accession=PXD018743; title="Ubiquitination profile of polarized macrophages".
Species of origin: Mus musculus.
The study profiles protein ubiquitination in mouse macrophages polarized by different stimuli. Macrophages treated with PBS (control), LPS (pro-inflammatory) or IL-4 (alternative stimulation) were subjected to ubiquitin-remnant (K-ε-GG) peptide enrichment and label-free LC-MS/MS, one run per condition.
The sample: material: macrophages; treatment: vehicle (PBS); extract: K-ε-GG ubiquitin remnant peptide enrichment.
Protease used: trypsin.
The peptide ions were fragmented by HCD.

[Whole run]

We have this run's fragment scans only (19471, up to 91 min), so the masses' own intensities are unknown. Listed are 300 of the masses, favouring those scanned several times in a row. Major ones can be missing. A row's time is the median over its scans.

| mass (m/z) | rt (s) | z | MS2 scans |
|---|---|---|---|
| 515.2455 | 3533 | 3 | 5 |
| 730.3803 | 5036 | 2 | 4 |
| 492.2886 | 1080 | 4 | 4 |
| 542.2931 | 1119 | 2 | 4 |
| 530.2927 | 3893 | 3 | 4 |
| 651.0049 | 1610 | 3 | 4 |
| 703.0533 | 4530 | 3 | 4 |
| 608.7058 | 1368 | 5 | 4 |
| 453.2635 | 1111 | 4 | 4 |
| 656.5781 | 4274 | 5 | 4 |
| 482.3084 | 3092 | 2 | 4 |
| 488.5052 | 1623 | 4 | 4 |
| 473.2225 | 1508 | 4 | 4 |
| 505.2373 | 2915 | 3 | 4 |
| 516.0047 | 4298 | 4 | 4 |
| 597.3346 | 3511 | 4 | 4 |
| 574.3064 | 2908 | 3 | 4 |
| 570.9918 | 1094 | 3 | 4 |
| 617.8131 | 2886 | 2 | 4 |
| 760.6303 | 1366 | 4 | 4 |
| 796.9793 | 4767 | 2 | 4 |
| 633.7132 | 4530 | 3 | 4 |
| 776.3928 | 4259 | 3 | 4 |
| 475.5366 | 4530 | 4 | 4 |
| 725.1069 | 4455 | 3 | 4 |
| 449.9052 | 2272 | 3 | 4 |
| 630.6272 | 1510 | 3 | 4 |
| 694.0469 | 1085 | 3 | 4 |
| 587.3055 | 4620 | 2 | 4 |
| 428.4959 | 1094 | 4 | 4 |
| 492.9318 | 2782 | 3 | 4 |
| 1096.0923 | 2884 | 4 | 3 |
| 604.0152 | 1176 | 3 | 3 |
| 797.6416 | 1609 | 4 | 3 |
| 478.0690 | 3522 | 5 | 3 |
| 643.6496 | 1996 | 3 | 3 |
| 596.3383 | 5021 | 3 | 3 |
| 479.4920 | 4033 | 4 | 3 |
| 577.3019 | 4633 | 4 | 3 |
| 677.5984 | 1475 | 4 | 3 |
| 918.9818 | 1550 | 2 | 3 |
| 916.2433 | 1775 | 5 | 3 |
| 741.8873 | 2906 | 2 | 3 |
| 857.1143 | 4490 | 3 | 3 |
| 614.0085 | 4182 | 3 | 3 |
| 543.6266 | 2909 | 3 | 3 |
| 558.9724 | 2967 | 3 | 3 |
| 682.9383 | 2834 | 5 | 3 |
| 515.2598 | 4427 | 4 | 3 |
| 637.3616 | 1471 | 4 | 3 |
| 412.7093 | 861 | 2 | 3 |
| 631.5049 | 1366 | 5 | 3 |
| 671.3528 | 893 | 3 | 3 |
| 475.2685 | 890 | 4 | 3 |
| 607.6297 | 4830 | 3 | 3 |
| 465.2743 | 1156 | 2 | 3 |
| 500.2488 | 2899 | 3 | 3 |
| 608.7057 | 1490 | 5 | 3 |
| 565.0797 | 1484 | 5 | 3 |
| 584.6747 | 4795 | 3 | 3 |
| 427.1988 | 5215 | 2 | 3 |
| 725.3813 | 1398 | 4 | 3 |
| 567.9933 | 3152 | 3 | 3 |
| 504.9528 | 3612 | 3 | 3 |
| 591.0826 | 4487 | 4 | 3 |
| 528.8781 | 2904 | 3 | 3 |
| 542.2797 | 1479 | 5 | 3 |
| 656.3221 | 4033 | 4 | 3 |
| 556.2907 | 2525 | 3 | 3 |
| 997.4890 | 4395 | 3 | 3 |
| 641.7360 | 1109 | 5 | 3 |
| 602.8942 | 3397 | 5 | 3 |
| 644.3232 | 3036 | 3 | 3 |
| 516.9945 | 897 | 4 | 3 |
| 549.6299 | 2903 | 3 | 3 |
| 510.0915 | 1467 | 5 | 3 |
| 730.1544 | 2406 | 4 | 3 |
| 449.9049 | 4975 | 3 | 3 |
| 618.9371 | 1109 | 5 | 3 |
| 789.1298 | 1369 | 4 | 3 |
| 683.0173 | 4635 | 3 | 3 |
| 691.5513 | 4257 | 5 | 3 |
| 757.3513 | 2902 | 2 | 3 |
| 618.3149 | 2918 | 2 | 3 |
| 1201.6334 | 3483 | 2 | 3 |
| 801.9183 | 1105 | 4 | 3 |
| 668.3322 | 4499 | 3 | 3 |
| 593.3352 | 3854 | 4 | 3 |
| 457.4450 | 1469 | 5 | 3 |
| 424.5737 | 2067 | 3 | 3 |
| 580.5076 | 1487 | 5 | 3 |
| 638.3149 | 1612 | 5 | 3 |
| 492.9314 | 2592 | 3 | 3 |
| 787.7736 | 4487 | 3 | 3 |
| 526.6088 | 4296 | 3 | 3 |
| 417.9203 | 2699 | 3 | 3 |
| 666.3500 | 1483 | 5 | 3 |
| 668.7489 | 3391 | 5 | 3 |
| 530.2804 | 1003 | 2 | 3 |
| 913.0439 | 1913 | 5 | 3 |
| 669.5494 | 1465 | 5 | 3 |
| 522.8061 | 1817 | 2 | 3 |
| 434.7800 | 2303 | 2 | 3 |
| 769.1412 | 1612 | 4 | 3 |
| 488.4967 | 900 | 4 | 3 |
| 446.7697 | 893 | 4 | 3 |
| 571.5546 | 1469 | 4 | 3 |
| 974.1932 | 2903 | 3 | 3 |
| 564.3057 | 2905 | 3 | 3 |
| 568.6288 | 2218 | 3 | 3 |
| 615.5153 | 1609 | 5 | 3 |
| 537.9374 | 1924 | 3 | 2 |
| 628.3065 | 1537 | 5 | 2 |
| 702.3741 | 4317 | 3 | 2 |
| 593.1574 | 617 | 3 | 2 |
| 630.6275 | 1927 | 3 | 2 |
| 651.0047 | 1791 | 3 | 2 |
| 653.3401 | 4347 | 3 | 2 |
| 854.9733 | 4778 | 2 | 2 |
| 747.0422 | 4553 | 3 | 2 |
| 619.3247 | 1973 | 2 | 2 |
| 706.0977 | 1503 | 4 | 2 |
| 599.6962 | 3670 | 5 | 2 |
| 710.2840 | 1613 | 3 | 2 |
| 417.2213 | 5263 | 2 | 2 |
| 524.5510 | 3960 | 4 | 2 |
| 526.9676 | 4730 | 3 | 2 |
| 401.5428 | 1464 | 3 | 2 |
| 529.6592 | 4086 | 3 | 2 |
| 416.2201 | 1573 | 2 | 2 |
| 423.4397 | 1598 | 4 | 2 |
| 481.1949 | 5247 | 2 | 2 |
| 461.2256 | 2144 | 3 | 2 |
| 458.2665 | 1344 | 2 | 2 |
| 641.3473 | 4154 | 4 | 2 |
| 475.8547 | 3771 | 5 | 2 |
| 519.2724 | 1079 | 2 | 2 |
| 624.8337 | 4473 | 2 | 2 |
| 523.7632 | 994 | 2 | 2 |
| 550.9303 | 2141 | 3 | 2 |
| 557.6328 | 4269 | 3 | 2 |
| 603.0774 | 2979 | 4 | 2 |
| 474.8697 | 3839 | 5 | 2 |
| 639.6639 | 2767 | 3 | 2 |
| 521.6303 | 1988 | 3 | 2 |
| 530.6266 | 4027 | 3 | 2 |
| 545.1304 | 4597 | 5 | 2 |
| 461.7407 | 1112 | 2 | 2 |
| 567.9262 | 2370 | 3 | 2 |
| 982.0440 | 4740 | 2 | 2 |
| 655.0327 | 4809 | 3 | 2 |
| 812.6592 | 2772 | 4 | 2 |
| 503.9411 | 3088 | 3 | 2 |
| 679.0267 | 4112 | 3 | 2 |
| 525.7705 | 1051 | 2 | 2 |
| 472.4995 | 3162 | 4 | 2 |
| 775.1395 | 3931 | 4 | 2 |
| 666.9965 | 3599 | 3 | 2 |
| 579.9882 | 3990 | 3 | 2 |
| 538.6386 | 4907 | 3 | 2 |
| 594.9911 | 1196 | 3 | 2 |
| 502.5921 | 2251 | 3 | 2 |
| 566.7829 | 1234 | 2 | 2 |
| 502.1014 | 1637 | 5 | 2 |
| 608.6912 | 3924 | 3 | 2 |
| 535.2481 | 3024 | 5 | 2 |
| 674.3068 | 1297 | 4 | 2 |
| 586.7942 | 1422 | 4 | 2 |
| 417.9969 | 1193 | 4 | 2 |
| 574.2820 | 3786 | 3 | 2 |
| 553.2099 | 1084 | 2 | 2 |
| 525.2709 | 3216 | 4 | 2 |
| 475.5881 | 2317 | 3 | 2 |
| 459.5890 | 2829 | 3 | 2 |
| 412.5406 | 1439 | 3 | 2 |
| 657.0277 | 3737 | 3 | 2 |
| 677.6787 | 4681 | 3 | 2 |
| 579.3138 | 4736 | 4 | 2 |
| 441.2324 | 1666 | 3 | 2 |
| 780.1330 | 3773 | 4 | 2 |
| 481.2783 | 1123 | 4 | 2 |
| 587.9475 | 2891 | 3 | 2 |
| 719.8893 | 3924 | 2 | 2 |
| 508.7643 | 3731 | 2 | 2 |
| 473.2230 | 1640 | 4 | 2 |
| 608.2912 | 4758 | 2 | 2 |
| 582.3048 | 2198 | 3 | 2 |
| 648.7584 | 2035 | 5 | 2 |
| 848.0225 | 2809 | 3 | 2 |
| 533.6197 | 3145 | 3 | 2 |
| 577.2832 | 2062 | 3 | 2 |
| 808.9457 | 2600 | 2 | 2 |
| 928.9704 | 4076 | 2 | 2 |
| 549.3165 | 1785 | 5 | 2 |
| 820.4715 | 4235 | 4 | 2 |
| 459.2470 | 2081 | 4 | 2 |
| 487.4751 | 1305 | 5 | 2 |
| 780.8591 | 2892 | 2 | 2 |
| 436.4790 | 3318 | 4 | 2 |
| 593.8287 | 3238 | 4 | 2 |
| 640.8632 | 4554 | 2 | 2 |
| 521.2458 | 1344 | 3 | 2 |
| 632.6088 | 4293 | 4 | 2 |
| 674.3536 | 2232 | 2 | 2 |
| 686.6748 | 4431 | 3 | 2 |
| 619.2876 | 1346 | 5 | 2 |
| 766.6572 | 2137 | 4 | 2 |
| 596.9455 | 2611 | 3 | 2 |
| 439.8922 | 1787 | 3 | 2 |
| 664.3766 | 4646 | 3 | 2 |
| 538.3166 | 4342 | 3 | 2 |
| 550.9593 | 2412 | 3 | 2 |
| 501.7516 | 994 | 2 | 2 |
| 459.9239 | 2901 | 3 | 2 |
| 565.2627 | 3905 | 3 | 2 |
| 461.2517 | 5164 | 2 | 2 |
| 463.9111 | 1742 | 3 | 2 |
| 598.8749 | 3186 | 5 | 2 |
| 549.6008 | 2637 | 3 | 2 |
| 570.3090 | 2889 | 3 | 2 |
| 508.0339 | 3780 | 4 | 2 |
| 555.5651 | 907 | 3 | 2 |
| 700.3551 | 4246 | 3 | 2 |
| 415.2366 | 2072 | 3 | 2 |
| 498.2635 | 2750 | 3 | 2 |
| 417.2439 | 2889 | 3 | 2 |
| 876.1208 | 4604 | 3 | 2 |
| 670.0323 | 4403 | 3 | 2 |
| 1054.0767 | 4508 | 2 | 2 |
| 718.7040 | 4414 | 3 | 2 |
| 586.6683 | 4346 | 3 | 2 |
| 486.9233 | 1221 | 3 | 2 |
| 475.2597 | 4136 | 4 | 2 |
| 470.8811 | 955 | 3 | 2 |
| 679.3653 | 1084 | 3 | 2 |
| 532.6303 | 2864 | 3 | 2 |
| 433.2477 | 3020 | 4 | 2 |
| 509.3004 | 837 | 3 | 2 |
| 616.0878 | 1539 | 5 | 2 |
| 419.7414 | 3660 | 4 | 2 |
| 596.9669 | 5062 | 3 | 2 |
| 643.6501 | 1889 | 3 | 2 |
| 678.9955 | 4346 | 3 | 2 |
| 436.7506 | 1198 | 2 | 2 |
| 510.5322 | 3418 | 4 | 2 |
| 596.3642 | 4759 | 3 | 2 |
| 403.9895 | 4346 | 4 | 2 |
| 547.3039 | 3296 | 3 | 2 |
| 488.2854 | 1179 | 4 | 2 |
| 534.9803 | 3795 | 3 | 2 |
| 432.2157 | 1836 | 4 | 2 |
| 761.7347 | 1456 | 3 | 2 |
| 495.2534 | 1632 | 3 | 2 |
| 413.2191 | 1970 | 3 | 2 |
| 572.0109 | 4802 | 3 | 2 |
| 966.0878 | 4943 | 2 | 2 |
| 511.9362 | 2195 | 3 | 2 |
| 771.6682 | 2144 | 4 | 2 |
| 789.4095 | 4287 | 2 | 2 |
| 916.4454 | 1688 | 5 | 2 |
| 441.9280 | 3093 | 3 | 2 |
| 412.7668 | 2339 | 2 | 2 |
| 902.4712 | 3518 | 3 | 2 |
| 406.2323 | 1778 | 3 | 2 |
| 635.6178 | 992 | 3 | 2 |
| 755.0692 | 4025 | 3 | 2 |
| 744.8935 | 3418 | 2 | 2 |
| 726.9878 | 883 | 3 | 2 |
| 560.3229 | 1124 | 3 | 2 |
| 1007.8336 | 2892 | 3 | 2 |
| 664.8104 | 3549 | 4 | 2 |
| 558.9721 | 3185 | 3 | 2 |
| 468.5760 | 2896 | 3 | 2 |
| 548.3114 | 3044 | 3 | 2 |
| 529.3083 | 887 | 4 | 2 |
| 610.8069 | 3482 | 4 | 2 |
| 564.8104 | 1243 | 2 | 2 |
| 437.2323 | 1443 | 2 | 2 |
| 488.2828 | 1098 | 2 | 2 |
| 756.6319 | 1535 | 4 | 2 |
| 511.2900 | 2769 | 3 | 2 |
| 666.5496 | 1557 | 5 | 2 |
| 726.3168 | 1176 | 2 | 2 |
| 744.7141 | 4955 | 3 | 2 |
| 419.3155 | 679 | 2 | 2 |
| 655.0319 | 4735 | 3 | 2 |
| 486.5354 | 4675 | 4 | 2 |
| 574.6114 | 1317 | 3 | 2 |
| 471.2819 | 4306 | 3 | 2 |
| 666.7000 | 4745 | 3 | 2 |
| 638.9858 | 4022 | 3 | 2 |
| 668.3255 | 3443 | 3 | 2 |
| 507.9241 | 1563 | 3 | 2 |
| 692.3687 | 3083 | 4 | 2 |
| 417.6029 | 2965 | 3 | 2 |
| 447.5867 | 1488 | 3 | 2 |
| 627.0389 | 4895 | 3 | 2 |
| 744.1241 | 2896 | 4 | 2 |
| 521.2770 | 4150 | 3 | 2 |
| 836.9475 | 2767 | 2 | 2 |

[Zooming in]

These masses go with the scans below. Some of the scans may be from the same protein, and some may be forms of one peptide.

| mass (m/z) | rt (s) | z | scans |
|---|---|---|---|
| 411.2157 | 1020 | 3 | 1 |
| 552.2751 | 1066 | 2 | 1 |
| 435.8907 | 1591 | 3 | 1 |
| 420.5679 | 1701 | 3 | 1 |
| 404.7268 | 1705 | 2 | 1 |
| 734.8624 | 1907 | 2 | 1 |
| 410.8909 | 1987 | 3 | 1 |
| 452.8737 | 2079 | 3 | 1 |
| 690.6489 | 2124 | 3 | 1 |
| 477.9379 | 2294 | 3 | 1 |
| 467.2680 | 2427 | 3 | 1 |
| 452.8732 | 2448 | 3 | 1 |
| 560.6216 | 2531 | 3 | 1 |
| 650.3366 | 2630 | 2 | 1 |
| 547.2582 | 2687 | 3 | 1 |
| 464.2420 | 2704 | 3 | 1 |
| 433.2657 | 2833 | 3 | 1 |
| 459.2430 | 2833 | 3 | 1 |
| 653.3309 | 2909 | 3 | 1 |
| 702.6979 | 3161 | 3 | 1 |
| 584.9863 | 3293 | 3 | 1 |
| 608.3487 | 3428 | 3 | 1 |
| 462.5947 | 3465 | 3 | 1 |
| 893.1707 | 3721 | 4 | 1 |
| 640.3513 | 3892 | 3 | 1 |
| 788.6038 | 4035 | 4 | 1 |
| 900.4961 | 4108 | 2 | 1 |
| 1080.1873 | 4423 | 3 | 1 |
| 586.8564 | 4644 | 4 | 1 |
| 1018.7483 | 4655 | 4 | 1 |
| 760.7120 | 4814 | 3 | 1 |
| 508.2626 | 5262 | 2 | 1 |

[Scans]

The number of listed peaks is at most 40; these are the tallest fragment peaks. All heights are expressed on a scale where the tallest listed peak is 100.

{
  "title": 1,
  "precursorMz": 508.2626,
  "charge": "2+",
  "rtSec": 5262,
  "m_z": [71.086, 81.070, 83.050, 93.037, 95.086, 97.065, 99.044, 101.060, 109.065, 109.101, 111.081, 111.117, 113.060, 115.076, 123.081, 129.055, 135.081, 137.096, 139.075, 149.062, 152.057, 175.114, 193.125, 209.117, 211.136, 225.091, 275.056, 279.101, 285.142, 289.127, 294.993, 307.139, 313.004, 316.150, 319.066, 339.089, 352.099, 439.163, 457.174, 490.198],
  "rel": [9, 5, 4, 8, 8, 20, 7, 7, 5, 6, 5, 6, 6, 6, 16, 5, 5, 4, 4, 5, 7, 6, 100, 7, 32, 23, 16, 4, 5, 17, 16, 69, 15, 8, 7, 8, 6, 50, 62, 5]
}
Matched peaks: none
Candidate: unknown

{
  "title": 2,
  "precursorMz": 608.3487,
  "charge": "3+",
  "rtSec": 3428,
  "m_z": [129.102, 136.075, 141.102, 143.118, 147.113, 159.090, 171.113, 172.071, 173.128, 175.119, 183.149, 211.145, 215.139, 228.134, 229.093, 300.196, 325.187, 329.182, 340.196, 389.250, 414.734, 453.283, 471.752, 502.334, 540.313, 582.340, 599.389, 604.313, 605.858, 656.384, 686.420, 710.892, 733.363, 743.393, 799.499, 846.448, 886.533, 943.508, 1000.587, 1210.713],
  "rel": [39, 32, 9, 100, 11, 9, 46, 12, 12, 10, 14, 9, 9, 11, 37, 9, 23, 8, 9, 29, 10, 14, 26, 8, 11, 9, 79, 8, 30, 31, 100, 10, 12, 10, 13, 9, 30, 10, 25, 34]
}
Matched peaks: 129.102 is y1-H2O | 143.118 is a2 | 147.113 is y1 | 171.113 is b2 | 172.071 is internal NG | 183.149 is internal PL-CO | 211.145 is internal PL | 215.139 is internal IT | 228.134 is internal LN | 229.093 is internal NGG | 300.196 is y4^2 | 325.187 is internal PLN | 329.182 is internal GGIT | 389.250 is y2 | 453.283 is internal PLK[GG] | 502.334 is y3 | 540.313 is internal SPLK[GG] | 599.389 is y4 | 605.858 is y10^2 | 656.384 is y11^2 | 686.420 is y5 | 799.499 is y6 | 886.533 is y7 | 1000.587 is y8 | 1210.713 is y10
Candidate: GLNGGITPLNSISPLK[GG]K (prob. 99%)

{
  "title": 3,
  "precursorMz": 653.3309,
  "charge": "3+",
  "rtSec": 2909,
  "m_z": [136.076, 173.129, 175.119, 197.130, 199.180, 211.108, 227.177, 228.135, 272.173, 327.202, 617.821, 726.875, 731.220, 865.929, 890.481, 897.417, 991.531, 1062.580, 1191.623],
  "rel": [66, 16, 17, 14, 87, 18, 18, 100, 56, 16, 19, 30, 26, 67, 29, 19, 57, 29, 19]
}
Matched peaks: 136.076 is Y immonium | 175.119 is y1 | 197.130 is internal VP | 211.108 is b2-NH3 | 228.135 is b2 | 272.173 is y2 | 327.202 is b3 | 865.929 is y14^2 | 890.481 is y7 | 991.531 is y8 | 1062.580 is y9 | 1191.623 is y10
Candidate: INVYYNEATGGK[GG]YVPR (prob. 99%)

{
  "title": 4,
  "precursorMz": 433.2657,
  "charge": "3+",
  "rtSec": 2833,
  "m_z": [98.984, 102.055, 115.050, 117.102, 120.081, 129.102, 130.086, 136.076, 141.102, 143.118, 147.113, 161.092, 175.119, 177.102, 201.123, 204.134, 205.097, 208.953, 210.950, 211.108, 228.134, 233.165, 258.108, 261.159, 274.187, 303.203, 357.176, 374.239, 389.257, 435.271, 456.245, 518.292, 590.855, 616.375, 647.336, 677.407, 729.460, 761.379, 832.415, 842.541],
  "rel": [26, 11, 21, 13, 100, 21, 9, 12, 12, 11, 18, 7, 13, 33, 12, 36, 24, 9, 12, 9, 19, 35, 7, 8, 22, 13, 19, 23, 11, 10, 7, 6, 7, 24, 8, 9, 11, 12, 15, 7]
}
Matched peaks: 102.055 is E immonium | 129.102 is y1-H2O | 130.086 is y1-NH3 | 147.113 is y1 | 204.134 is y2 | 211.108 is b2-NH3 | 228.134 is b2 | 303.203 is y3 | 357.176 is b3 | 374.239 is y4 | 456.245 is b4 | 590.855 is y10-H2O^2 | 616.375 is y5 | 729.460 is y6 | 842.541 is y7
Candidate: VQEVLLK[GG]AVGK (prob. 99%)

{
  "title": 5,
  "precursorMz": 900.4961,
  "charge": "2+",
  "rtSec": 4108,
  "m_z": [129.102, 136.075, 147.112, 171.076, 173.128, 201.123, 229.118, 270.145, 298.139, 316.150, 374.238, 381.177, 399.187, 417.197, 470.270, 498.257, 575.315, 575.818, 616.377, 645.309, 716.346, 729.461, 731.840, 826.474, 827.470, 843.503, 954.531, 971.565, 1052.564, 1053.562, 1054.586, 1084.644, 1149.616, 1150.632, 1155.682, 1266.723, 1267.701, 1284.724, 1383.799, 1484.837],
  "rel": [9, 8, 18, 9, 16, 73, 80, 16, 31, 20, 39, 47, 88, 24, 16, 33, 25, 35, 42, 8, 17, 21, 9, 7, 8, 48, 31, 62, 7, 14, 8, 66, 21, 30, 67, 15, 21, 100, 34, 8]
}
Matched peaks: 129.102 is y1-H2O | 147.112 is y1 | 201.123 is a2 | 229.118 is b2 | 298.139 is b3-H2O | 316.150 is b3 | 374.238 is y3 | 399.187 is b4-H2O | 417.197 is b4 | 470.270 is internal NLK[GG] | 498.257 is b5-H2O | 616.377 is y4 | 645.309 is b6 | 716.346 is b7 | 729.461 is y5 | 826.474 is y6-NH3 | 843.503 is y6 | 954.531 is y7-NH3 | 971.565 is y7 | 1084.644 is y8 | 1155.682 is y9 | 1266.723 is y10-H2O | 1267.701 is y10-NH3 | 1284.724 is y10 | 1383.799 is y11 | 1484.837 is y12
Candidate: DLSTVEALQNLK[GG]NLK (prob. 99%)

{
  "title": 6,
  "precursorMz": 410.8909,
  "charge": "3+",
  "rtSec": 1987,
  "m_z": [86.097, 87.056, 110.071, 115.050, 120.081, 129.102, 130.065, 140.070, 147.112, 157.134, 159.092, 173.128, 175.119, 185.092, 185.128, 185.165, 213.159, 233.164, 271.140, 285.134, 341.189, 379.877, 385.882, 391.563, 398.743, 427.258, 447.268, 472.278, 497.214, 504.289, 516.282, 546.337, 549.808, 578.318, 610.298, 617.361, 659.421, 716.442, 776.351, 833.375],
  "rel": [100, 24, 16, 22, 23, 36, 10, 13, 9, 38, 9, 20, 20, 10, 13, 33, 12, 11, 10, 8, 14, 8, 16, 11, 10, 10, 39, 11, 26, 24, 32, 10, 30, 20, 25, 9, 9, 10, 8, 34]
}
Matched peaks: 86.097 is L/I immonium | 110.071 is H immonium | 120.081 is F immonium | 175.119 is y1 | 427.258 is y6^2 | 497.214 is b4-H2O | 504.289 is y3 | 610.298 is b5-H2O | 716.442 is y5
Candidate: ETFHLVSK[GG]R (prob. 75%)

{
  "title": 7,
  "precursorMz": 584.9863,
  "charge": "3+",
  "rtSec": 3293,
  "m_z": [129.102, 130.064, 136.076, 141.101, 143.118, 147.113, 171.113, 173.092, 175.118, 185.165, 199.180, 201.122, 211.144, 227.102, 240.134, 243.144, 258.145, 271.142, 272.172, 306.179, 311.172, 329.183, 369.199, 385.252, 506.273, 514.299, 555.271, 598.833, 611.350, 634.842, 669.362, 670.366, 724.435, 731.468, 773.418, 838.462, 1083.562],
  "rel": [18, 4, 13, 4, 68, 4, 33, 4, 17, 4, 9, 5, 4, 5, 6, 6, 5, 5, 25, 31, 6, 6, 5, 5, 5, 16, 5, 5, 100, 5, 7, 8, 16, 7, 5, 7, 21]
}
Matched peaks: 143.118 is a2 | 171.113 is b2 | 175.118 is y1 | 211.144 is internal LP | 227.102 is internal PE | 240.134 is b3-H2O | 258.145 is b3 | 272.172 is y2 | 306.179 is y5^2 | 311.172 is b4-H2O | 329.183 is b4 | 385.252 is y3 | 514.299 is y4 | 611.350 is y5 | 724.435 is y6 | 1083.562 is y9
Candidate: AVSAVK[GG]NMNLPEIPR (prob. 99%)

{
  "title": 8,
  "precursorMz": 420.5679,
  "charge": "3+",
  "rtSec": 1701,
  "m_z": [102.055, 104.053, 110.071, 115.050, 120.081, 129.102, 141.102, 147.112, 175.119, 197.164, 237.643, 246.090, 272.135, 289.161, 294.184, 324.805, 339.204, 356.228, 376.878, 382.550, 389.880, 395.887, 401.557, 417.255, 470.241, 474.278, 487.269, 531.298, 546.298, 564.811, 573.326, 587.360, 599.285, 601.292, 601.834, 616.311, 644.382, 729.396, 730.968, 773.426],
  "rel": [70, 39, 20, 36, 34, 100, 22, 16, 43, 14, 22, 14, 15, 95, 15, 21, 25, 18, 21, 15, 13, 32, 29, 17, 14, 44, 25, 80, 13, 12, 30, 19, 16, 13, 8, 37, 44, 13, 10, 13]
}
Matched peaks: 102.055 is E immonium | 104.053 is M immonium | 175.119 is y1 | 246.090 is internal NM | 272.135 is y2-NH3 | 289.161 is y2 | 339.204 is b3-NH3 | 356.228 is b3 | 470.241 is b4-NH3 | 487.269 is b4 | 531.298 is y3 | 599.285 is b5-NH3 | 616.311 is b5 | 644.382 is y4 | 729.396 is b6 | 773.426 is y5
Candidate: KINMELK[GG]NR (prob. 99%)

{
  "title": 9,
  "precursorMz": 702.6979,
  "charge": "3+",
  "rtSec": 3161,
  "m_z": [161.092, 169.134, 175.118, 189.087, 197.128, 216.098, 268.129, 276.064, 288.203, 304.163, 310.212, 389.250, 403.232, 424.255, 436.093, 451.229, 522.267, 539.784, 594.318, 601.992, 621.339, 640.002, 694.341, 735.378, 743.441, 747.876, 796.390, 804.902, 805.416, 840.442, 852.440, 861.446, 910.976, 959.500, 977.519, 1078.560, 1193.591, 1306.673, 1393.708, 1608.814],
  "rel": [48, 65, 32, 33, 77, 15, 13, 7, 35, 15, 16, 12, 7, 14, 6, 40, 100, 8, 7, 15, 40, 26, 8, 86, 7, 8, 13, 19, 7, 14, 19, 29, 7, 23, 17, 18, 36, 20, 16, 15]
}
Matched peaks: 161.092 is a2 | 169.134 is internal PV-CO | 175.118 is y1 | 189.087 is b2 | 197.128 is internal PV | 216.098 is internal NT | 268.129 is b3-H2O | 304.163 is y2 | 310.212 is internal PVI | 424.255 is internal PVIN | 451.229 is y3 | 522.267 is y4 | 539.784 is y8^2 | 594.318 is b6-H2O | 621.339 is y5 | 640.002 is y16^3 | 735.378 is y6 | 747.876 is y12^2 | 796.390 is y13-NH3^2 | 804.902 is y13^2 | 852.440 is y14-H2O^2 | 861.446 is y14^2 | 910.976 is y15^2 | 959.500 is y16^2 | 977.519 is y7 | 1078.560 is y8 | 1193.591 is y9 | 1306.673 is y10 | 1393.708 is y11
Candidate: TSPVINTSLDTK[GG]NVAFER (prob. 99%)

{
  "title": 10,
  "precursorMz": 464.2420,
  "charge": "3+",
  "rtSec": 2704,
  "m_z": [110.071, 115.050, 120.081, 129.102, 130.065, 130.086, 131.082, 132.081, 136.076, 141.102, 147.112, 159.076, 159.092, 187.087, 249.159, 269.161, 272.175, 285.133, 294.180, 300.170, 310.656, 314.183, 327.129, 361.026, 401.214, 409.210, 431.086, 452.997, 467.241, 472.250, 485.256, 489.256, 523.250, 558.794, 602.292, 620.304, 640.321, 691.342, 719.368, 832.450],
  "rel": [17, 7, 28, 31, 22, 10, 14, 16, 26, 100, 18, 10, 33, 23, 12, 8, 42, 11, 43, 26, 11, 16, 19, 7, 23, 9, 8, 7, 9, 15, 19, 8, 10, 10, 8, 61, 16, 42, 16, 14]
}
Matched peaks: 120.081 is F immonium | 129.102 is y1-H2O | 130.086 is y1-NH3 | 131.082 is internal SA-CO | 147.112 is y1 | 159.076 is internal SA | 159.092 is W immonium | 272.175 is a2 | 294.180 is y2 | 300.170 is b2 | 310.656 is y5^2 | 314.183 is internal AK[GG] | 327.129 is internal PND | 401.214 is internal SAK[GG] | 409.210 is y3 | 467.241 is y7^2 | 472.250 is internal SAK[GG]A | 523.250 is y4 | 602.292 is y5-H2O | 620.304 is y5 | 691.342 is y6
Candidate: LWSAK[GG]APNDFK (prob. 99%)

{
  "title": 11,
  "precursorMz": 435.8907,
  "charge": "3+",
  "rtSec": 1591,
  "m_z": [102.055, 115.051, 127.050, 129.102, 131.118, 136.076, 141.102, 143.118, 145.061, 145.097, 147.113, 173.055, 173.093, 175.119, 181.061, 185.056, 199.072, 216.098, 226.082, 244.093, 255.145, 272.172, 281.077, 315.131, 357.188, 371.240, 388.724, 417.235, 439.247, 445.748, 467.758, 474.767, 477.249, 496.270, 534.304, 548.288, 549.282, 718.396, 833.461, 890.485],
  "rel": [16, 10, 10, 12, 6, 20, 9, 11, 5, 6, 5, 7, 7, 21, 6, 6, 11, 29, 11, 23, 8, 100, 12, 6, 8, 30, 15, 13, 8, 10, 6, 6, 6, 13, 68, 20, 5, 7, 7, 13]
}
Relative to scan 3, the neutral mass is about 652.32 Da lighter. The peaks in common include that scan's y1, y2 and y7.
Matched peaks: 102.055 is E immonium | 115.051 is internal GG | 136.076 is Y immonium | 145.097 is internal AT-CO | 173.093 is internal AT | 175.119 is y1 | 216.098 is a2 | 226.082 is b2-H2O | 244.093 is b2 | 255.145 is y2-NH3 | 272.172 is y2 | 315.131 is b3 | 357.188 is internal GGK[GG] | 371.240 is y3 | 388.724 is y5^2 | 417.235 is y6^2 | 445.748 is y7^2 | 496.270 is y8^2 | 534.304 is y4 | 833.461 is y6 | 890.485 is y7
Candidate: NEATGGK[GG]YVPR (prob. 99%)

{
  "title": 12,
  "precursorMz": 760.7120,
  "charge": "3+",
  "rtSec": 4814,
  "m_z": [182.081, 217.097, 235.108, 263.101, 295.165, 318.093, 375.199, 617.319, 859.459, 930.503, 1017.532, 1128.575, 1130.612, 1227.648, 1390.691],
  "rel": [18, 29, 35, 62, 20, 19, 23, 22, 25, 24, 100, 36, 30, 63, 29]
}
Matched peaks: 235.108 is a2 | 263.101 is b2 | 318.093 is internal DSD | 375.199 is y3 | 617.319 is y5 | 859.459 is y6 | 930.503 is y7 | 1017.532 is y8 | 1130.612 is y9 | 1390.691 is y11
Candidate: FDSDLQLAMELSAK[GG]ELAER (prob. 90%)

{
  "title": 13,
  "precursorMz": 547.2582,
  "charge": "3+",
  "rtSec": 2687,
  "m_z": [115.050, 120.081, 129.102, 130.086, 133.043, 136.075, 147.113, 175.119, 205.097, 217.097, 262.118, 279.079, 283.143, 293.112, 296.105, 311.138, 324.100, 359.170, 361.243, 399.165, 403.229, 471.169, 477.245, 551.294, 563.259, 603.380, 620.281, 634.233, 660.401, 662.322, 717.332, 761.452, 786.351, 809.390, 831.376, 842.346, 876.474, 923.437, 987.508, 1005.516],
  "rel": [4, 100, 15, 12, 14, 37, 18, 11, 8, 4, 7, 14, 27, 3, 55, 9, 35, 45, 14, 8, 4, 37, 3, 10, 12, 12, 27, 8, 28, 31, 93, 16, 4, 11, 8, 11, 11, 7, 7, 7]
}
Matched peaks: 120.081 is F immonium | 133.043 is C(cam) immonium | 175.119 is y1 | 205.097 is internal FG | 262.118 is internal FN | 359.170 is y6^2 | 403.229 is y3 | 477.245 is b3 | 563.259 is y4 | 620.281 is y5 | 662.322 is b5 | 717.332 is y6 | 809.390 is b6 | 831.376 is y7 | 923.437 is b7
Candidate: K[GG]SFGQFNPGC[Carbamidomethyl]VER (prob. 99%)

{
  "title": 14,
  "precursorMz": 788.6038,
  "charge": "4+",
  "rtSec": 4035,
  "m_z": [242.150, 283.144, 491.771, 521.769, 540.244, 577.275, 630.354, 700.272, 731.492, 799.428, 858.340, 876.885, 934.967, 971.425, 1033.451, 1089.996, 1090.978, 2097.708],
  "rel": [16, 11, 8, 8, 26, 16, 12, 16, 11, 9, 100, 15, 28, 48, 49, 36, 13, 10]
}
Matched peaks: none
Candidate: no confident match

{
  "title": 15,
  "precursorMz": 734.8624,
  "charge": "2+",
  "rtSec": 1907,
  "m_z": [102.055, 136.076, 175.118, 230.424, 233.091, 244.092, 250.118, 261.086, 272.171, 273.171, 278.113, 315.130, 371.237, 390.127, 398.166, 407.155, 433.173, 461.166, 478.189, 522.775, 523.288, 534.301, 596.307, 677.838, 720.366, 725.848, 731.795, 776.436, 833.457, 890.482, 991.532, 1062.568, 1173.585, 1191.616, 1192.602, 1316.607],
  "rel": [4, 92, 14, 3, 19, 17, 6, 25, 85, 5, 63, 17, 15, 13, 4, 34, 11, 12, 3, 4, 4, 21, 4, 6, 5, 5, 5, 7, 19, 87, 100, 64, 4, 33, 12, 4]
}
Relative to scan 11, the neutral mass is about 163.06 Da heavier. Shared peaks include that scan's y1, y2, y3, y4, y6 and y7. Moved by the same mass: that scan's b2 to 407.155 (b3 here), b3 to 478.189 (b4 here).
Matched peaks: 102.055 is E immonium | 136.076 is Y immonium | 175.118 is y1 | 244.092 is internal NE | 250.118 is a2 | 261.086 is b2-NH3 | 272.171 is y2 | 278.113 is b2 | 315.130 is internal NEA | 371.237 is y3 | 390.127 is b3-NH3 | 407.155 is b3 | 461.166 is b4-NH3 | 478.189 is b4 | 522.775 is y9-H2O^2 | 534.301 is y4 | 596.307 is y10^2 | 725.848 is precursor-H2O^2 | 776.436 is y5 | 833.457 is y6 | 890.482 is y7 | 991.532 is y8 | 1062.568 is y9 | 1173.585 is y10-H2O | 1191.616 is y10
Candidate: YNEATGGK[GG]YVPR (prob. 99%)

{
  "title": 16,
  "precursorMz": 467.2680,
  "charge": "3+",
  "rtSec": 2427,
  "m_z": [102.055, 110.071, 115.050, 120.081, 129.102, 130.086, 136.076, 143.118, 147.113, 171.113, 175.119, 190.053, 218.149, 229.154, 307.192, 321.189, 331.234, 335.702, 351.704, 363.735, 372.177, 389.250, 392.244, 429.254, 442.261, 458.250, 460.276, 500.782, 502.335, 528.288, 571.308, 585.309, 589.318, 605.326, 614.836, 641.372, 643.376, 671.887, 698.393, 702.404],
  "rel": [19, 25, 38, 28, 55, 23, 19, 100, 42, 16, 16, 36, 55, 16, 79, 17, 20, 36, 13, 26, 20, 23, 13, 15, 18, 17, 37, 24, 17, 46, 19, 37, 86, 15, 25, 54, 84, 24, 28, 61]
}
Matched peaks: 102.055 is E immonium | 129.102 is y1-H2O | 130.086 is y1-NH3 | 147.113 is y1 | 218.149 is y2 | 331.234 is y3 | 351.704 is y6^2 | 372.177 is internal LEE | 442.261 is y4-H2O | 460.276 is y4 | 571.308 is y5-H2O | 585.309 is b4 | 589.318 is y5 | 698.393 is b5 | 702.404 is y6
Candidate: K[GG]RGEILEEIAK (prob. 99%)

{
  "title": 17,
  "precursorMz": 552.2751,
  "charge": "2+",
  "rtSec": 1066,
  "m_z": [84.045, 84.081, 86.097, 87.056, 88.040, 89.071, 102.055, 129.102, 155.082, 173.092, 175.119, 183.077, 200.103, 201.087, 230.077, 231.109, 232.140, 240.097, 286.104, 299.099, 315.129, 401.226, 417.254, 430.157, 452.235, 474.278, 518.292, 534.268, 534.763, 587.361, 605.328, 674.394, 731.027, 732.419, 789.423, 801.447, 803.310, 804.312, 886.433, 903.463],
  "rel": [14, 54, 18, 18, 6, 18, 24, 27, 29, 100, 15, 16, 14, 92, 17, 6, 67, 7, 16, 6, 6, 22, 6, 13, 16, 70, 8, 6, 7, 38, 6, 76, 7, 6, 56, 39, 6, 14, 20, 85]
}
Matched peaks: 84.045 is E-H2O immonium | 86.097 is L/I immonium | 87.056 is N immonium | 88.040 is D immonium | 102.055 is E immonium | 173.092 is a2 | 175.119 is y1 | 183.077 is b2-H2O | 201.087 is b2 | 230.077 is internal ND | 232.140 is y2 | 315.129 is b3 | 430.157 is b4 | 452.235 is y7^2 | 474.278 is y3 | 587.361 is y4 | 674.394 is y5 | 789.423 is y6 | 886.433 is y7-NH3 | 903.463 is y7
Candidate: AENDSIK[GG]GR (prob. 99%)

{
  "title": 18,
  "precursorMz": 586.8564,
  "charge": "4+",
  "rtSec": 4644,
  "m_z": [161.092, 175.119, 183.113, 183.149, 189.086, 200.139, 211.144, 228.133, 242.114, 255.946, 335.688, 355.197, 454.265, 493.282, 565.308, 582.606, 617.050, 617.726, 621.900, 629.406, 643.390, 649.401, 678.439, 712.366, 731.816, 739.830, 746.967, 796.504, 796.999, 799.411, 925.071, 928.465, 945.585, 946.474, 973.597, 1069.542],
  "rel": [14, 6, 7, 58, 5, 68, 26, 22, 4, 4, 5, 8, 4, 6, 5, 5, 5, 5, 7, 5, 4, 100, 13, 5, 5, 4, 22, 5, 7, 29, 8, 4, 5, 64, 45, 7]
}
Matched peaks: 161.092 is a2 | 175.119 is y1 | 183.149 is internal PL-CO | 189.086 is b2 | 211.144 is internal PL | 242.114 is internal PSG | 355.197 is internal LPSG | 454.265 is internal PSGLV | 617.050 is y17^3 | 621.900 is y11^2 | 629.406 is y5 | 649.401 is y18^3 | 678.439 is y12^2 | 746.967 is y13^2 | 796.504 is y14^2 | 796.999 is y14^2+i | 925.071 is y17^2 | 945.585 is y8 | 973.597 is y18^2
Candidate: STPLPSGLVHLVVVTSKKLVNR (prob. 90%)

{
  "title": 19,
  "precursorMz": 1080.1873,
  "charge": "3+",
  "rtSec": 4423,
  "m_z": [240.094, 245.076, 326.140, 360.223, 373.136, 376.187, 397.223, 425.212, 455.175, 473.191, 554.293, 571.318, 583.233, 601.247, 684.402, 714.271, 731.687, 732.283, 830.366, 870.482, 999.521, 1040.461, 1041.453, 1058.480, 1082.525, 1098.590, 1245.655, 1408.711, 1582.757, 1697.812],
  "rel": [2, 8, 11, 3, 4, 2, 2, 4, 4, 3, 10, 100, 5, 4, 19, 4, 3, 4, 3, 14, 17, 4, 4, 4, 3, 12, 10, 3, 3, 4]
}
Matched peaks: 245.076 is internal DE | 360.223 is y3 | 373.136 is internal DEQ | 376.187 is internal FVE | 397.223 is internal WIP | 425.212 is internal PNNV | 455.175 is b4-H2O | 473.191 is b4 | 554.293 is y5-NH3 | 571.318 is y5 | 583.233 is b5-H2O | 601.247 is b5 | 684.402 is y6 | 714.271 is b6-H2O | 732.283 is b6 | 870.482 is y7 | 999.521 is y8 | 1040.461 is b9-H2O | 1041.453 is b9-NH3 | 1058.480 is b9 | 1082.525 is y17-NH3^2 | 1098.590 is y9 | 1245.655 is y10 | 1408.711 is y11
Candidate: EVDEQMLNVQNK[GG]NSSYFVEWIPNNVK (prob. 90%)

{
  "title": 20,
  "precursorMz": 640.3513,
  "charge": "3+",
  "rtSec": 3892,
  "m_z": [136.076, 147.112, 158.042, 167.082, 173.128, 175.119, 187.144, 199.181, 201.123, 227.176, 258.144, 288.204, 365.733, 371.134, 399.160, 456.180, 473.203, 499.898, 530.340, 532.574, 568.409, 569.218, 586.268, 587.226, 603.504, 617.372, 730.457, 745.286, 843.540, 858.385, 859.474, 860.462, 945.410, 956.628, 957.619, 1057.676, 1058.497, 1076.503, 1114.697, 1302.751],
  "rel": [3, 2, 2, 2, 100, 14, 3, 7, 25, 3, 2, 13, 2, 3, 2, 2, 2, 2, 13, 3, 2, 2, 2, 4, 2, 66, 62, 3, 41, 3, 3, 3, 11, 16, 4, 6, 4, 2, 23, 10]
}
Matched peaks: 173.128 is a2 | 175.119 is y1 | 199.181 is internal LL-CO | 201.123 is b2 | 227.176 is internal LL | 258.144 is b3 | 288.204 is y2 | 365.733 is y5^2 | 530.340 is y3 | 617.372 is y4 | 730.457 is y5 | 843.540 is y6 | 945.410 is b12-H2O | 956.628 is y7 | 1057.676 is y8 | 1058.497 is b13-H2O | 1076.503 is b13 | 1114.697 is y9 | 1302.751 is y11
Candidate: SLGGGTGSGMGTLLISK[GG]IR (prob. 99%)

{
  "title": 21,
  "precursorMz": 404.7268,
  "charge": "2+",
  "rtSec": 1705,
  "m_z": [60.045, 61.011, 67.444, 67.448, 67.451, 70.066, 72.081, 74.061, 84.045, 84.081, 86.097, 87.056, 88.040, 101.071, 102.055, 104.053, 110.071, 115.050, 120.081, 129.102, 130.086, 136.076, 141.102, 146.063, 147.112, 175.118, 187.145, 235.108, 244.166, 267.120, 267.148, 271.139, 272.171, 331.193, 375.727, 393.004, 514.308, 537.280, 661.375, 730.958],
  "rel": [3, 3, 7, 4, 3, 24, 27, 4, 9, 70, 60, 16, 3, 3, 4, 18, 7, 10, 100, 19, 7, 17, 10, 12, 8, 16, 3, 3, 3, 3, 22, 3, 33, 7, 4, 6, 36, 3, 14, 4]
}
Matched peaks: none
Candidate: no confident match

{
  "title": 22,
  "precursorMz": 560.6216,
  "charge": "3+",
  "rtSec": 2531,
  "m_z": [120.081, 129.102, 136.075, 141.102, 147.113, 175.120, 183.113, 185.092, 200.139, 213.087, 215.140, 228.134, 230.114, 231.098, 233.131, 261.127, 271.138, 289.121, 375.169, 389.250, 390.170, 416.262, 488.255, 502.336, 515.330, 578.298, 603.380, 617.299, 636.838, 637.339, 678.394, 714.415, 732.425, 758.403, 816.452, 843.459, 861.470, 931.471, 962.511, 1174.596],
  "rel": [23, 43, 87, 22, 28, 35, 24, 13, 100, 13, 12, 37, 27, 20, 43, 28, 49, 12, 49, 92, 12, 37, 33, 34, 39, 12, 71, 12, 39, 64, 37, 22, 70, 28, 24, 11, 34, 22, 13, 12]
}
Matched peaks: 129.102 is y1-H2O | 147.113 is y1 | 200.139 is a2 | 213.087 is internal ET-H2O | 215.140 is internal TI | 228.134 is b2 | 231.098 is internal ET | 233.131 is internal LM[Oxidation]-CO | 261.127 is internal LM[Oxidation] | 375.169 is b3 | 389.250 is y2 | 390.170 is internal M[Oxidation]IE | 488.255 is b4 | 502.336 is y3 | 603.380 is y4 | 617.299 is b5 | 714.415 is y5-H2O | 732.425 is y5 | 843.459 is y6-H2O | 861.470 is y6 | 962.511 is y7 | 1174.596 is y9-H2O
Candidate: NLM[Oxidation]IETTEETIK[GG]K (prob. 99%)

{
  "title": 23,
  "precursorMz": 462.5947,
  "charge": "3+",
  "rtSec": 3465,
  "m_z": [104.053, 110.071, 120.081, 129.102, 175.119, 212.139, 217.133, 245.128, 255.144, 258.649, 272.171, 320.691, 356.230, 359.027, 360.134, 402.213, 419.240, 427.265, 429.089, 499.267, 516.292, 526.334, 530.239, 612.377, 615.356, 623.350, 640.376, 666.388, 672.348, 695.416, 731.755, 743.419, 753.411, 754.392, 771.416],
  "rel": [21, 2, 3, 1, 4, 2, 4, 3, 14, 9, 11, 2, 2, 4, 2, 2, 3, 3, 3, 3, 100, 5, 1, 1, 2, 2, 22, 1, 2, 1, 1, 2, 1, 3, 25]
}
Matched peaks: 104.053 is M immonium | 120.081 is F immonium | 175.119 is y1 | 217.133 is internal PF-CO | 245.128 is internal PF | 255.144 is y2-NH3 | 258.649 is y4^2 | 272.171 is y2 | 320.691 is b5^2 | 356.230 is b2 | 402.213 is y3-NH3 | 419.240 is y3 | 427.265 is b3 | 499.267 is y4-NH3 | 516.292 is y4 | 526.334 is b4 | 612.377 is a5 | 615.356 is y5 | 623.350 is b5-NH3 | 640.376 is b5 | 743.419 is a6 | 753.411 is b6-H2O | 754.392 is b6-NH3 | 771.416 is b6
Candidate: K[GG]LAVNMVPFPR (prob. 99%)

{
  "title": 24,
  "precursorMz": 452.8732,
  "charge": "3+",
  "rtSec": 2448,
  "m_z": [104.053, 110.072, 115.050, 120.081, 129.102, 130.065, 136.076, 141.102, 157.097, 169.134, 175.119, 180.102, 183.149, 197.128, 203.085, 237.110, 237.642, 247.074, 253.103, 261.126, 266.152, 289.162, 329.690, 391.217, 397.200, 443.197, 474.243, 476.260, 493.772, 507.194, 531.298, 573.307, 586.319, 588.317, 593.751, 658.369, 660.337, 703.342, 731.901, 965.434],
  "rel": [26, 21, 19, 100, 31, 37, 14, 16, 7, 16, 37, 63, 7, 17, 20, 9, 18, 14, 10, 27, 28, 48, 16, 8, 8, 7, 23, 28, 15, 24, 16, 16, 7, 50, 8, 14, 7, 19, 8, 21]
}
Matched peaks: 104.053 is M immonium | 120.081 is F immonium | 175.119 is y1 | 197.128 is b2-CH4SO | 247.074 is internal MD | 261.126 is b2 | 266.152 is y3^2 | 289.162 is y2 | 443.197 is b4-CH4SO | 507.194 is b4 | 531.298 is y3 | 588.317 is y4 | 703.342 is y5 | 965.434 is y7
Candidate: LM[Oxidation]MDFDGK[GG]NR (prob. 95%)

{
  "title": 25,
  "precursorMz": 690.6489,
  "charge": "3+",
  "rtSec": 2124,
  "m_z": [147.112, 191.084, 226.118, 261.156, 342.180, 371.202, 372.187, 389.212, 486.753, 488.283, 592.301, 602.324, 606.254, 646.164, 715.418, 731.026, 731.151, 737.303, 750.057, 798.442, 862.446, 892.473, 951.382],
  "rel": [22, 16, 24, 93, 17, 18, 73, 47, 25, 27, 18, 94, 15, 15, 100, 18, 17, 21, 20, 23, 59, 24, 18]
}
Matched peaks: 147.112 is y1 | 261.156 is y2 | 342.180 is internal NVQ | 371.202 is y3-H2O | 372.187 is y3-NH3 | 389.212 is y3 | 488.283 is y4 | 602.324 is y5 | 715.418 is y6 | 737.303 is b5 | 798.442 is y7-CH4SO | 862.446 is y7 | 951.382 is b7
Candidate: M[Oxidation]SMK[GG]EVDEQM[Oxidation]LNVQNK (prob. 70%); or MSM[Oxidation]K[GG]EVDEQM[Oxidation]LNVQNK (prob. 30%)

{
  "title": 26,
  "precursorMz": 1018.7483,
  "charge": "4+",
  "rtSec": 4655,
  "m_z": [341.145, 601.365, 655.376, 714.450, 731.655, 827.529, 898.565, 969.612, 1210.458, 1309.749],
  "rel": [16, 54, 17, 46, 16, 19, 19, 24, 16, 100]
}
Matched peaks: 341.145 is internal PNE | 601.365 is y5 | 655.376 is y12^2 | 714.450 is y6 | 827.529 is y7 | 898.565 is y8 | 969.612 is y9 | 1210.458 is b12 | 1309.749 is y12
Candidate: MTAEDSATAMNSDPTVGSSTKVPEGVAGAPNEAALLALIER (prob. 55%)

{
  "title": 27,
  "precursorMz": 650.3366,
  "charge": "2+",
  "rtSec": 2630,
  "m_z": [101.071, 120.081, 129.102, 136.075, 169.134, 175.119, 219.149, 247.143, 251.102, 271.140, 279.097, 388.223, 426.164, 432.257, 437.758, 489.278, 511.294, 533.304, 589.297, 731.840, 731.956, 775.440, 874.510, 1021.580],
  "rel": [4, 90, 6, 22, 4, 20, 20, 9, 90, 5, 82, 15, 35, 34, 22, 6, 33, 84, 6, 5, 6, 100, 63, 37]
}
Matched peaks: 120.081 is F immonium | 136.075 is Y immonium | 175.119 is y1 | 219.149 is internal FV-CO | 247.143 is internal FV | 251.102 is a2 | 279.097 is b2 | 388.223 is y6^2 | 426.164 is b3 | 432.257 is y4 | 437.758 is y7^2 | 489.278 is internal FVK[GG] | 511.294 is y8^2 | 533.304 is y5 | 775.440 is y6 | 874.510 is y7 | 1021.580 is y8
Candidate: DYFVK[GG]TGSIR (prob. 99%)

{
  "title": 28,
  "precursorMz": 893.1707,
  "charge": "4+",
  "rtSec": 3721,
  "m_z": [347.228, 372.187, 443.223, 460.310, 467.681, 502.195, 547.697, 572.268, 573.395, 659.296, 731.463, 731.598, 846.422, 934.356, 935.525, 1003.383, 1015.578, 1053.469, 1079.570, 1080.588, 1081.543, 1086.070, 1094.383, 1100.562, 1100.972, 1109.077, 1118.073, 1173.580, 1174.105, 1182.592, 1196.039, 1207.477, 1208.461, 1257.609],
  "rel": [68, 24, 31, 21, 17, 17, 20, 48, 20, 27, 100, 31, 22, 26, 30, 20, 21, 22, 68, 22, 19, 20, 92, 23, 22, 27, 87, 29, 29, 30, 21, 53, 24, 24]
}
Matched peaks: 347.228 is y3 | 372.187 is b2 | 443.223 is b3 | 460.310 is y4 | 467.681 is b7^2 | 547.697 is b8^2 | 572.268 is b4 | 573.395 is y5 | 659.296 is b5 | 731.463 is y7 | 934.356 is b7 | 935.525 is y9 | 1015.578 is y11-CH4SO | 1079.570 is y11 | 1086.070 is y23-CH4SO^2 | 1094.383 is b8 | 1109.077 is y23-H2O^2 | 1118.073 is y23^2 | 1173.580 is y24-NH3^2 | 1207.477 is b9
Candidate: K[GG]EAESC[Carbamidomethyl]DC[Carbamidomethyl]LQGFQLTHSLGGGTGSGM[Oxidation]GTLLISK (prob. 90%)

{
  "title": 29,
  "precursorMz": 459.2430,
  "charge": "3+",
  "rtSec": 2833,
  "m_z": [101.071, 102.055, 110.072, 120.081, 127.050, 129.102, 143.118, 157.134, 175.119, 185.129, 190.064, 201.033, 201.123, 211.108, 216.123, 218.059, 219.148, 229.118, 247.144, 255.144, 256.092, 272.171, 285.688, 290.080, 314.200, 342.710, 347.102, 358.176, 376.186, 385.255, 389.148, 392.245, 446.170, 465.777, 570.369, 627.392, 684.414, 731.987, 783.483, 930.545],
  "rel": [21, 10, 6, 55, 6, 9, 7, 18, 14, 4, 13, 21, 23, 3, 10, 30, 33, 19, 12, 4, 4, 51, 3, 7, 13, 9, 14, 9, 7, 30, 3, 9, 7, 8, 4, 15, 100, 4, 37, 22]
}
Matched peaks: 102.055 is E immonium | 120.081 is F immonium | 175.119 is y1 | 190.064 is a2 | 201.123 is internal EV-CO | 211.108 is internal EV-H2O | 218.059 is b2 | 219.148 is internal VF-CO | 229.118 is internal EV | 247.144 is internal VF | 255.144 is y2-NH3 | 272.171 is y2 | 290.080 is internal C[Carbamidomethyl]E | 314.200 is y4^2 | 342.710 is y5^2 | 347.102 is b3 | 358.176 is internal EVF-H2O | 376.186 is internal EVF | 385.255 is y3 | 389.148 is internal C[Carbamidomethyl]EV | 392.245 is y6^2 | 446.170 is b4 | 465.777 is y7^2 | 627.392 is y4 | 684.414 is y5 | 783.483 is y6 | 930.545 is y7
Candidate: GC[Carbamidomethyl]EVFVGK[GG]IPR (prob. 99%)

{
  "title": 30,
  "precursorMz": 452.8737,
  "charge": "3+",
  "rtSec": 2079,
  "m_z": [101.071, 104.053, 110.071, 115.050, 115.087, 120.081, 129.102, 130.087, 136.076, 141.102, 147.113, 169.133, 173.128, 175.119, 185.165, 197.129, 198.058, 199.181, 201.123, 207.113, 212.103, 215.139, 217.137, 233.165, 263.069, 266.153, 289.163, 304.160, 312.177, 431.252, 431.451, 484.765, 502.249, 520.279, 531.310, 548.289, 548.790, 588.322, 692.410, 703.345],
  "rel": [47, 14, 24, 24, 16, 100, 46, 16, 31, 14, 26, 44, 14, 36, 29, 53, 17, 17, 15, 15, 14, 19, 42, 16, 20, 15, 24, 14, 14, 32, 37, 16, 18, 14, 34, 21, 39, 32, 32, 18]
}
Same precursor as scan 24, but 6 min earlier. A modification may sit on another residue here, which would move the fragments between the two sites. The peaks in common include scan 24's y1, y2, y3^2, y4 and y5.
Matched peaks: 104.053 is M immonium | 120.081 is F immonium | 175.119 is y1 | 217.137 is a2 | 266.153 is y3^2 | 289.163 is y2 | 588.322 is y4 | 703.345 is y5
Candidate: LMM[Oxidation]DFDGK[GG]NR (prob. 70%); or LM[Oxidation]MDFDGK[GG]NR (prob. 25%)

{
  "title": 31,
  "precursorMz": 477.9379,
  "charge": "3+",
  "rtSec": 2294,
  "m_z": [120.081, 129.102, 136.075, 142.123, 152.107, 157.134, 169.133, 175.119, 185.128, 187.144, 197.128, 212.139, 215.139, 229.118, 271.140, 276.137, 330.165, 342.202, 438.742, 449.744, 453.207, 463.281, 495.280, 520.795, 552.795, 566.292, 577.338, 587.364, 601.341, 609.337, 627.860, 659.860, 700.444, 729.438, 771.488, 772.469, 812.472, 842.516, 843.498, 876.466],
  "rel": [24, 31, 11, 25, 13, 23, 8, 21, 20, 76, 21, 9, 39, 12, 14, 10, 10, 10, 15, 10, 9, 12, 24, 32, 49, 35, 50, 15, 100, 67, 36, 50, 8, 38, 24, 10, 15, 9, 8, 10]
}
Matched peaks: 175.119 is y1 | 187.144 is a2 | 197.128 is b2-H2O | 215.139 is b2 | 229.118 is internal LD | 276.137 is internal M[Oxidation]K | 330.165 is internal TLD | 342.202 is internal LDL | 438.742 is y6^2 | 463.281 is y7-CH4SO^2 | 495.280 is y7^2 | 520.795 is y8-CH4SO^2 | 552.795 is y8^2 | 577.338 is y9-CH4SO^2 | 601.341 is y4 | 609.337 is y9^2 | 627.860 is y10-CH4SO^2 | 659.860 is y10^2 | 729.438 is y5 | 812.472 is y6-CH4SO | 876.466 is y6
Candidate: LTLDLM[Oxidation]KPK[GG]SR (prob. 98%)

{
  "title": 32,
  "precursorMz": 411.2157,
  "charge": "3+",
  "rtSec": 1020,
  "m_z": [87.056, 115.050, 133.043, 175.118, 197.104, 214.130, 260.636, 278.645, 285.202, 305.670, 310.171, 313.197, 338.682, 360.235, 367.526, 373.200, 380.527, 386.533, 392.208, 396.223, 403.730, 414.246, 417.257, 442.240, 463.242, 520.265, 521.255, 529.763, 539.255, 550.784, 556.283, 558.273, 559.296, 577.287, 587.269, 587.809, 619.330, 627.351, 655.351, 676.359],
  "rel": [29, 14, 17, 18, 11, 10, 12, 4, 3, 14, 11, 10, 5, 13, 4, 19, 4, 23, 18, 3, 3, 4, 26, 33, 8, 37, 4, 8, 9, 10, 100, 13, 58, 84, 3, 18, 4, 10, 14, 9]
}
Matched peaks: 87.056 is N immonium | 133.043 is C(cam) immonium | 175.118 is y1 | 197.104 is b2-NH3 | 214.130 is b2 | 278.645 is b5^2 | 285.202 is a3 | 313.197 is b3 | 338.682 is y4^2 | 392.208 is y8^3 | 414.246 is a4 | 417.257 is y2 | 442.240 is b4 | 520.265 is b8-H2O^2 | 539.255 is b5-NH3 | 556.283 is b5 | 577.287 is y3 | 587.809 is y8^2 | 655.351 is b6 | 676.359 is y4
Candidate: GRVENVC[Carbamidomethyl]K[GG]R (prob. 99%)

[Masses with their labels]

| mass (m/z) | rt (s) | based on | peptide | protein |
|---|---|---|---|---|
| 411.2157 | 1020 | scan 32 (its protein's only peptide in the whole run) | GRVENVC[Carbamidomethyl]K[GG]R | Dph6 (rests on one peptide) |
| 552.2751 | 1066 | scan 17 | AENDSIK[GG]GR | Cpeb4 |
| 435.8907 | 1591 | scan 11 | NEATGGK[GG]YVPR | Tubb4b (or a close relative) |
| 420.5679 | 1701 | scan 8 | KINMELK[GG]NR | Anp32e |
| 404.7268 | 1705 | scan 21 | unassigned | - |
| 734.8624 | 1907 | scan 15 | YNEATGGK[GG]YVPR | Tubb4b (or a close relative) |
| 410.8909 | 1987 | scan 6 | ETFHLVSK[GG]R (uncertain) | Ap3s1, if the peptide is right |
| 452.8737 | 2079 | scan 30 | LMM[Oxidation]DFDGK[GG]NR (site uncertain) | Rbm47 |
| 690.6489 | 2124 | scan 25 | M[Oxidation]SMK[GG]EVDEQM[Oxidation]LNVQNK (site uncertain) | Tubb4b (or a close relative) |
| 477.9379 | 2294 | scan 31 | LTLDLM[Oxidation]KPK[GG]SR | Ankrd13a |
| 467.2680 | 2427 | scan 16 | K[GG]RGEILEEIAK | Rbm47 |
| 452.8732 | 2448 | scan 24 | LM[Oxidation]MDFDGK[GG]NR | Rbm47 |
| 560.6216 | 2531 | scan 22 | NLM[Oxidation]IETTEETIK[GG]K | Rbm47 |
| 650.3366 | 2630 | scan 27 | DYFVK[GG]TGSIR | Rbm47 |
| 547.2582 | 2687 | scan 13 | K[GG]SFGQFNPGC[Carbamidomethyl]VER | Rbm47 |
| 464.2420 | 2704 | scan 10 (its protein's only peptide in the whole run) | LWSAK[GG]APNDFK | Pygb (rests on one peptide) |
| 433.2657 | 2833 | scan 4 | VQEVLLK[GG]AVGK | Hyou1 |
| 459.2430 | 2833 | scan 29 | GC[Carbamidomethyl]EVFVGK[GG]IPR | Rbm47 (or a close relative) |
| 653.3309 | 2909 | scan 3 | INVYYNEATGGK[GG]YVPR | Tubb4b |
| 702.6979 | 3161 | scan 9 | TSPVINTSLDTK[GG]NVAFER | Ankrd13a |
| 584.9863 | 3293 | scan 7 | AVSAVK[GG]NMNLPEIPR | Ap3s1 |
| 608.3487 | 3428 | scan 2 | GLNGGITPLNSISPLK[GG]K | Cpeb4 |
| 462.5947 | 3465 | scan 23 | K[GG]LAVNMVPFPR | Tubb4b (or a close relative) |
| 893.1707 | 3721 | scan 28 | K[GG]EAESC[Carbamidomethyl]DC[Carbamidomethyl]LQGFQLTHSLGGGTGSGM[Oxidation]GTLLISK | Tubb4b (or a close relative) |
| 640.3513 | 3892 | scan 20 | SLGGGTGSGMGTLLISK[GG]IR | Tubb4b (or a close relative) |
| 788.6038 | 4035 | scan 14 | unassigned | - |
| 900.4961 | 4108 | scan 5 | DLSTVEALQNLK[GG]NLK | Anp32e |
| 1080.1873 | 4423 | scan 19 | EVDEQMLNVQNK[GG]NSSYFVEWIPNNVK | Tubb4b (or a close relative) |
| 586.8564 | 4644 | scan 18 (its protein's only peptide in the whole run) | STPLPSGLVHLVVVTSKKLVNR | Kiaa2013 (rests on one peptide) |
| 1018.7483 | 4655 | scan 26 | MTAEDSATAMNSDPTVGSSTKVPEGVAGAPNEAALLALIER (uncertain) | - |
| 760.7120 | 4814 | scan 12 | FDSDLQLAMELSAK[GG]ELAER | Ankrd13a |
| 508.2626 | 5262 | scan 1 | unassigned | - |

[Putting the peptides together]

- Scans 2 and 17: 2 peptides of Cytoplasmic polyadenylation element-binding protein 4 (Cpeb4, Q7TN98). These scans cover residues 320-336 and 396-404 of its 729 residues.
- Scans 3, 11, 15, 19, 20, 23, 25 and 28: 8 peptides of Tubulin beta-4B chain (Tubb4b, P68372). These scans cover residues 47-62, 122-156, 252-262 and 321-350 of its 445 residues. 7 of the peptides could also come from a close relative.
- Scans 5 and 8: 2 peptides of Acidic leucine-rich nuclear phosphoprotein 32 family member E (Anp32e, P97822). These scans cover residues 6-14 and 102-116 of its 260 residues.
- Scans 9, 12 and 31: 3 peptides of Ankyrin repeat domain-containing protein 13A (Ankrd13a, Q80UP5). These scans cover residues 211-221, 228-245 and 548-566 of its 588 residues.
- Scans 13, 16, 22, 24, 27, 29 and 30: 6 peptides of RNA-binding protein 47 (Rbm47, Q91WT8). These scans cover residues 70-80, 102-111, 163-173, 252-276 and 372-381 of its 590 residues. 1 of the peptides could also come from a close relative.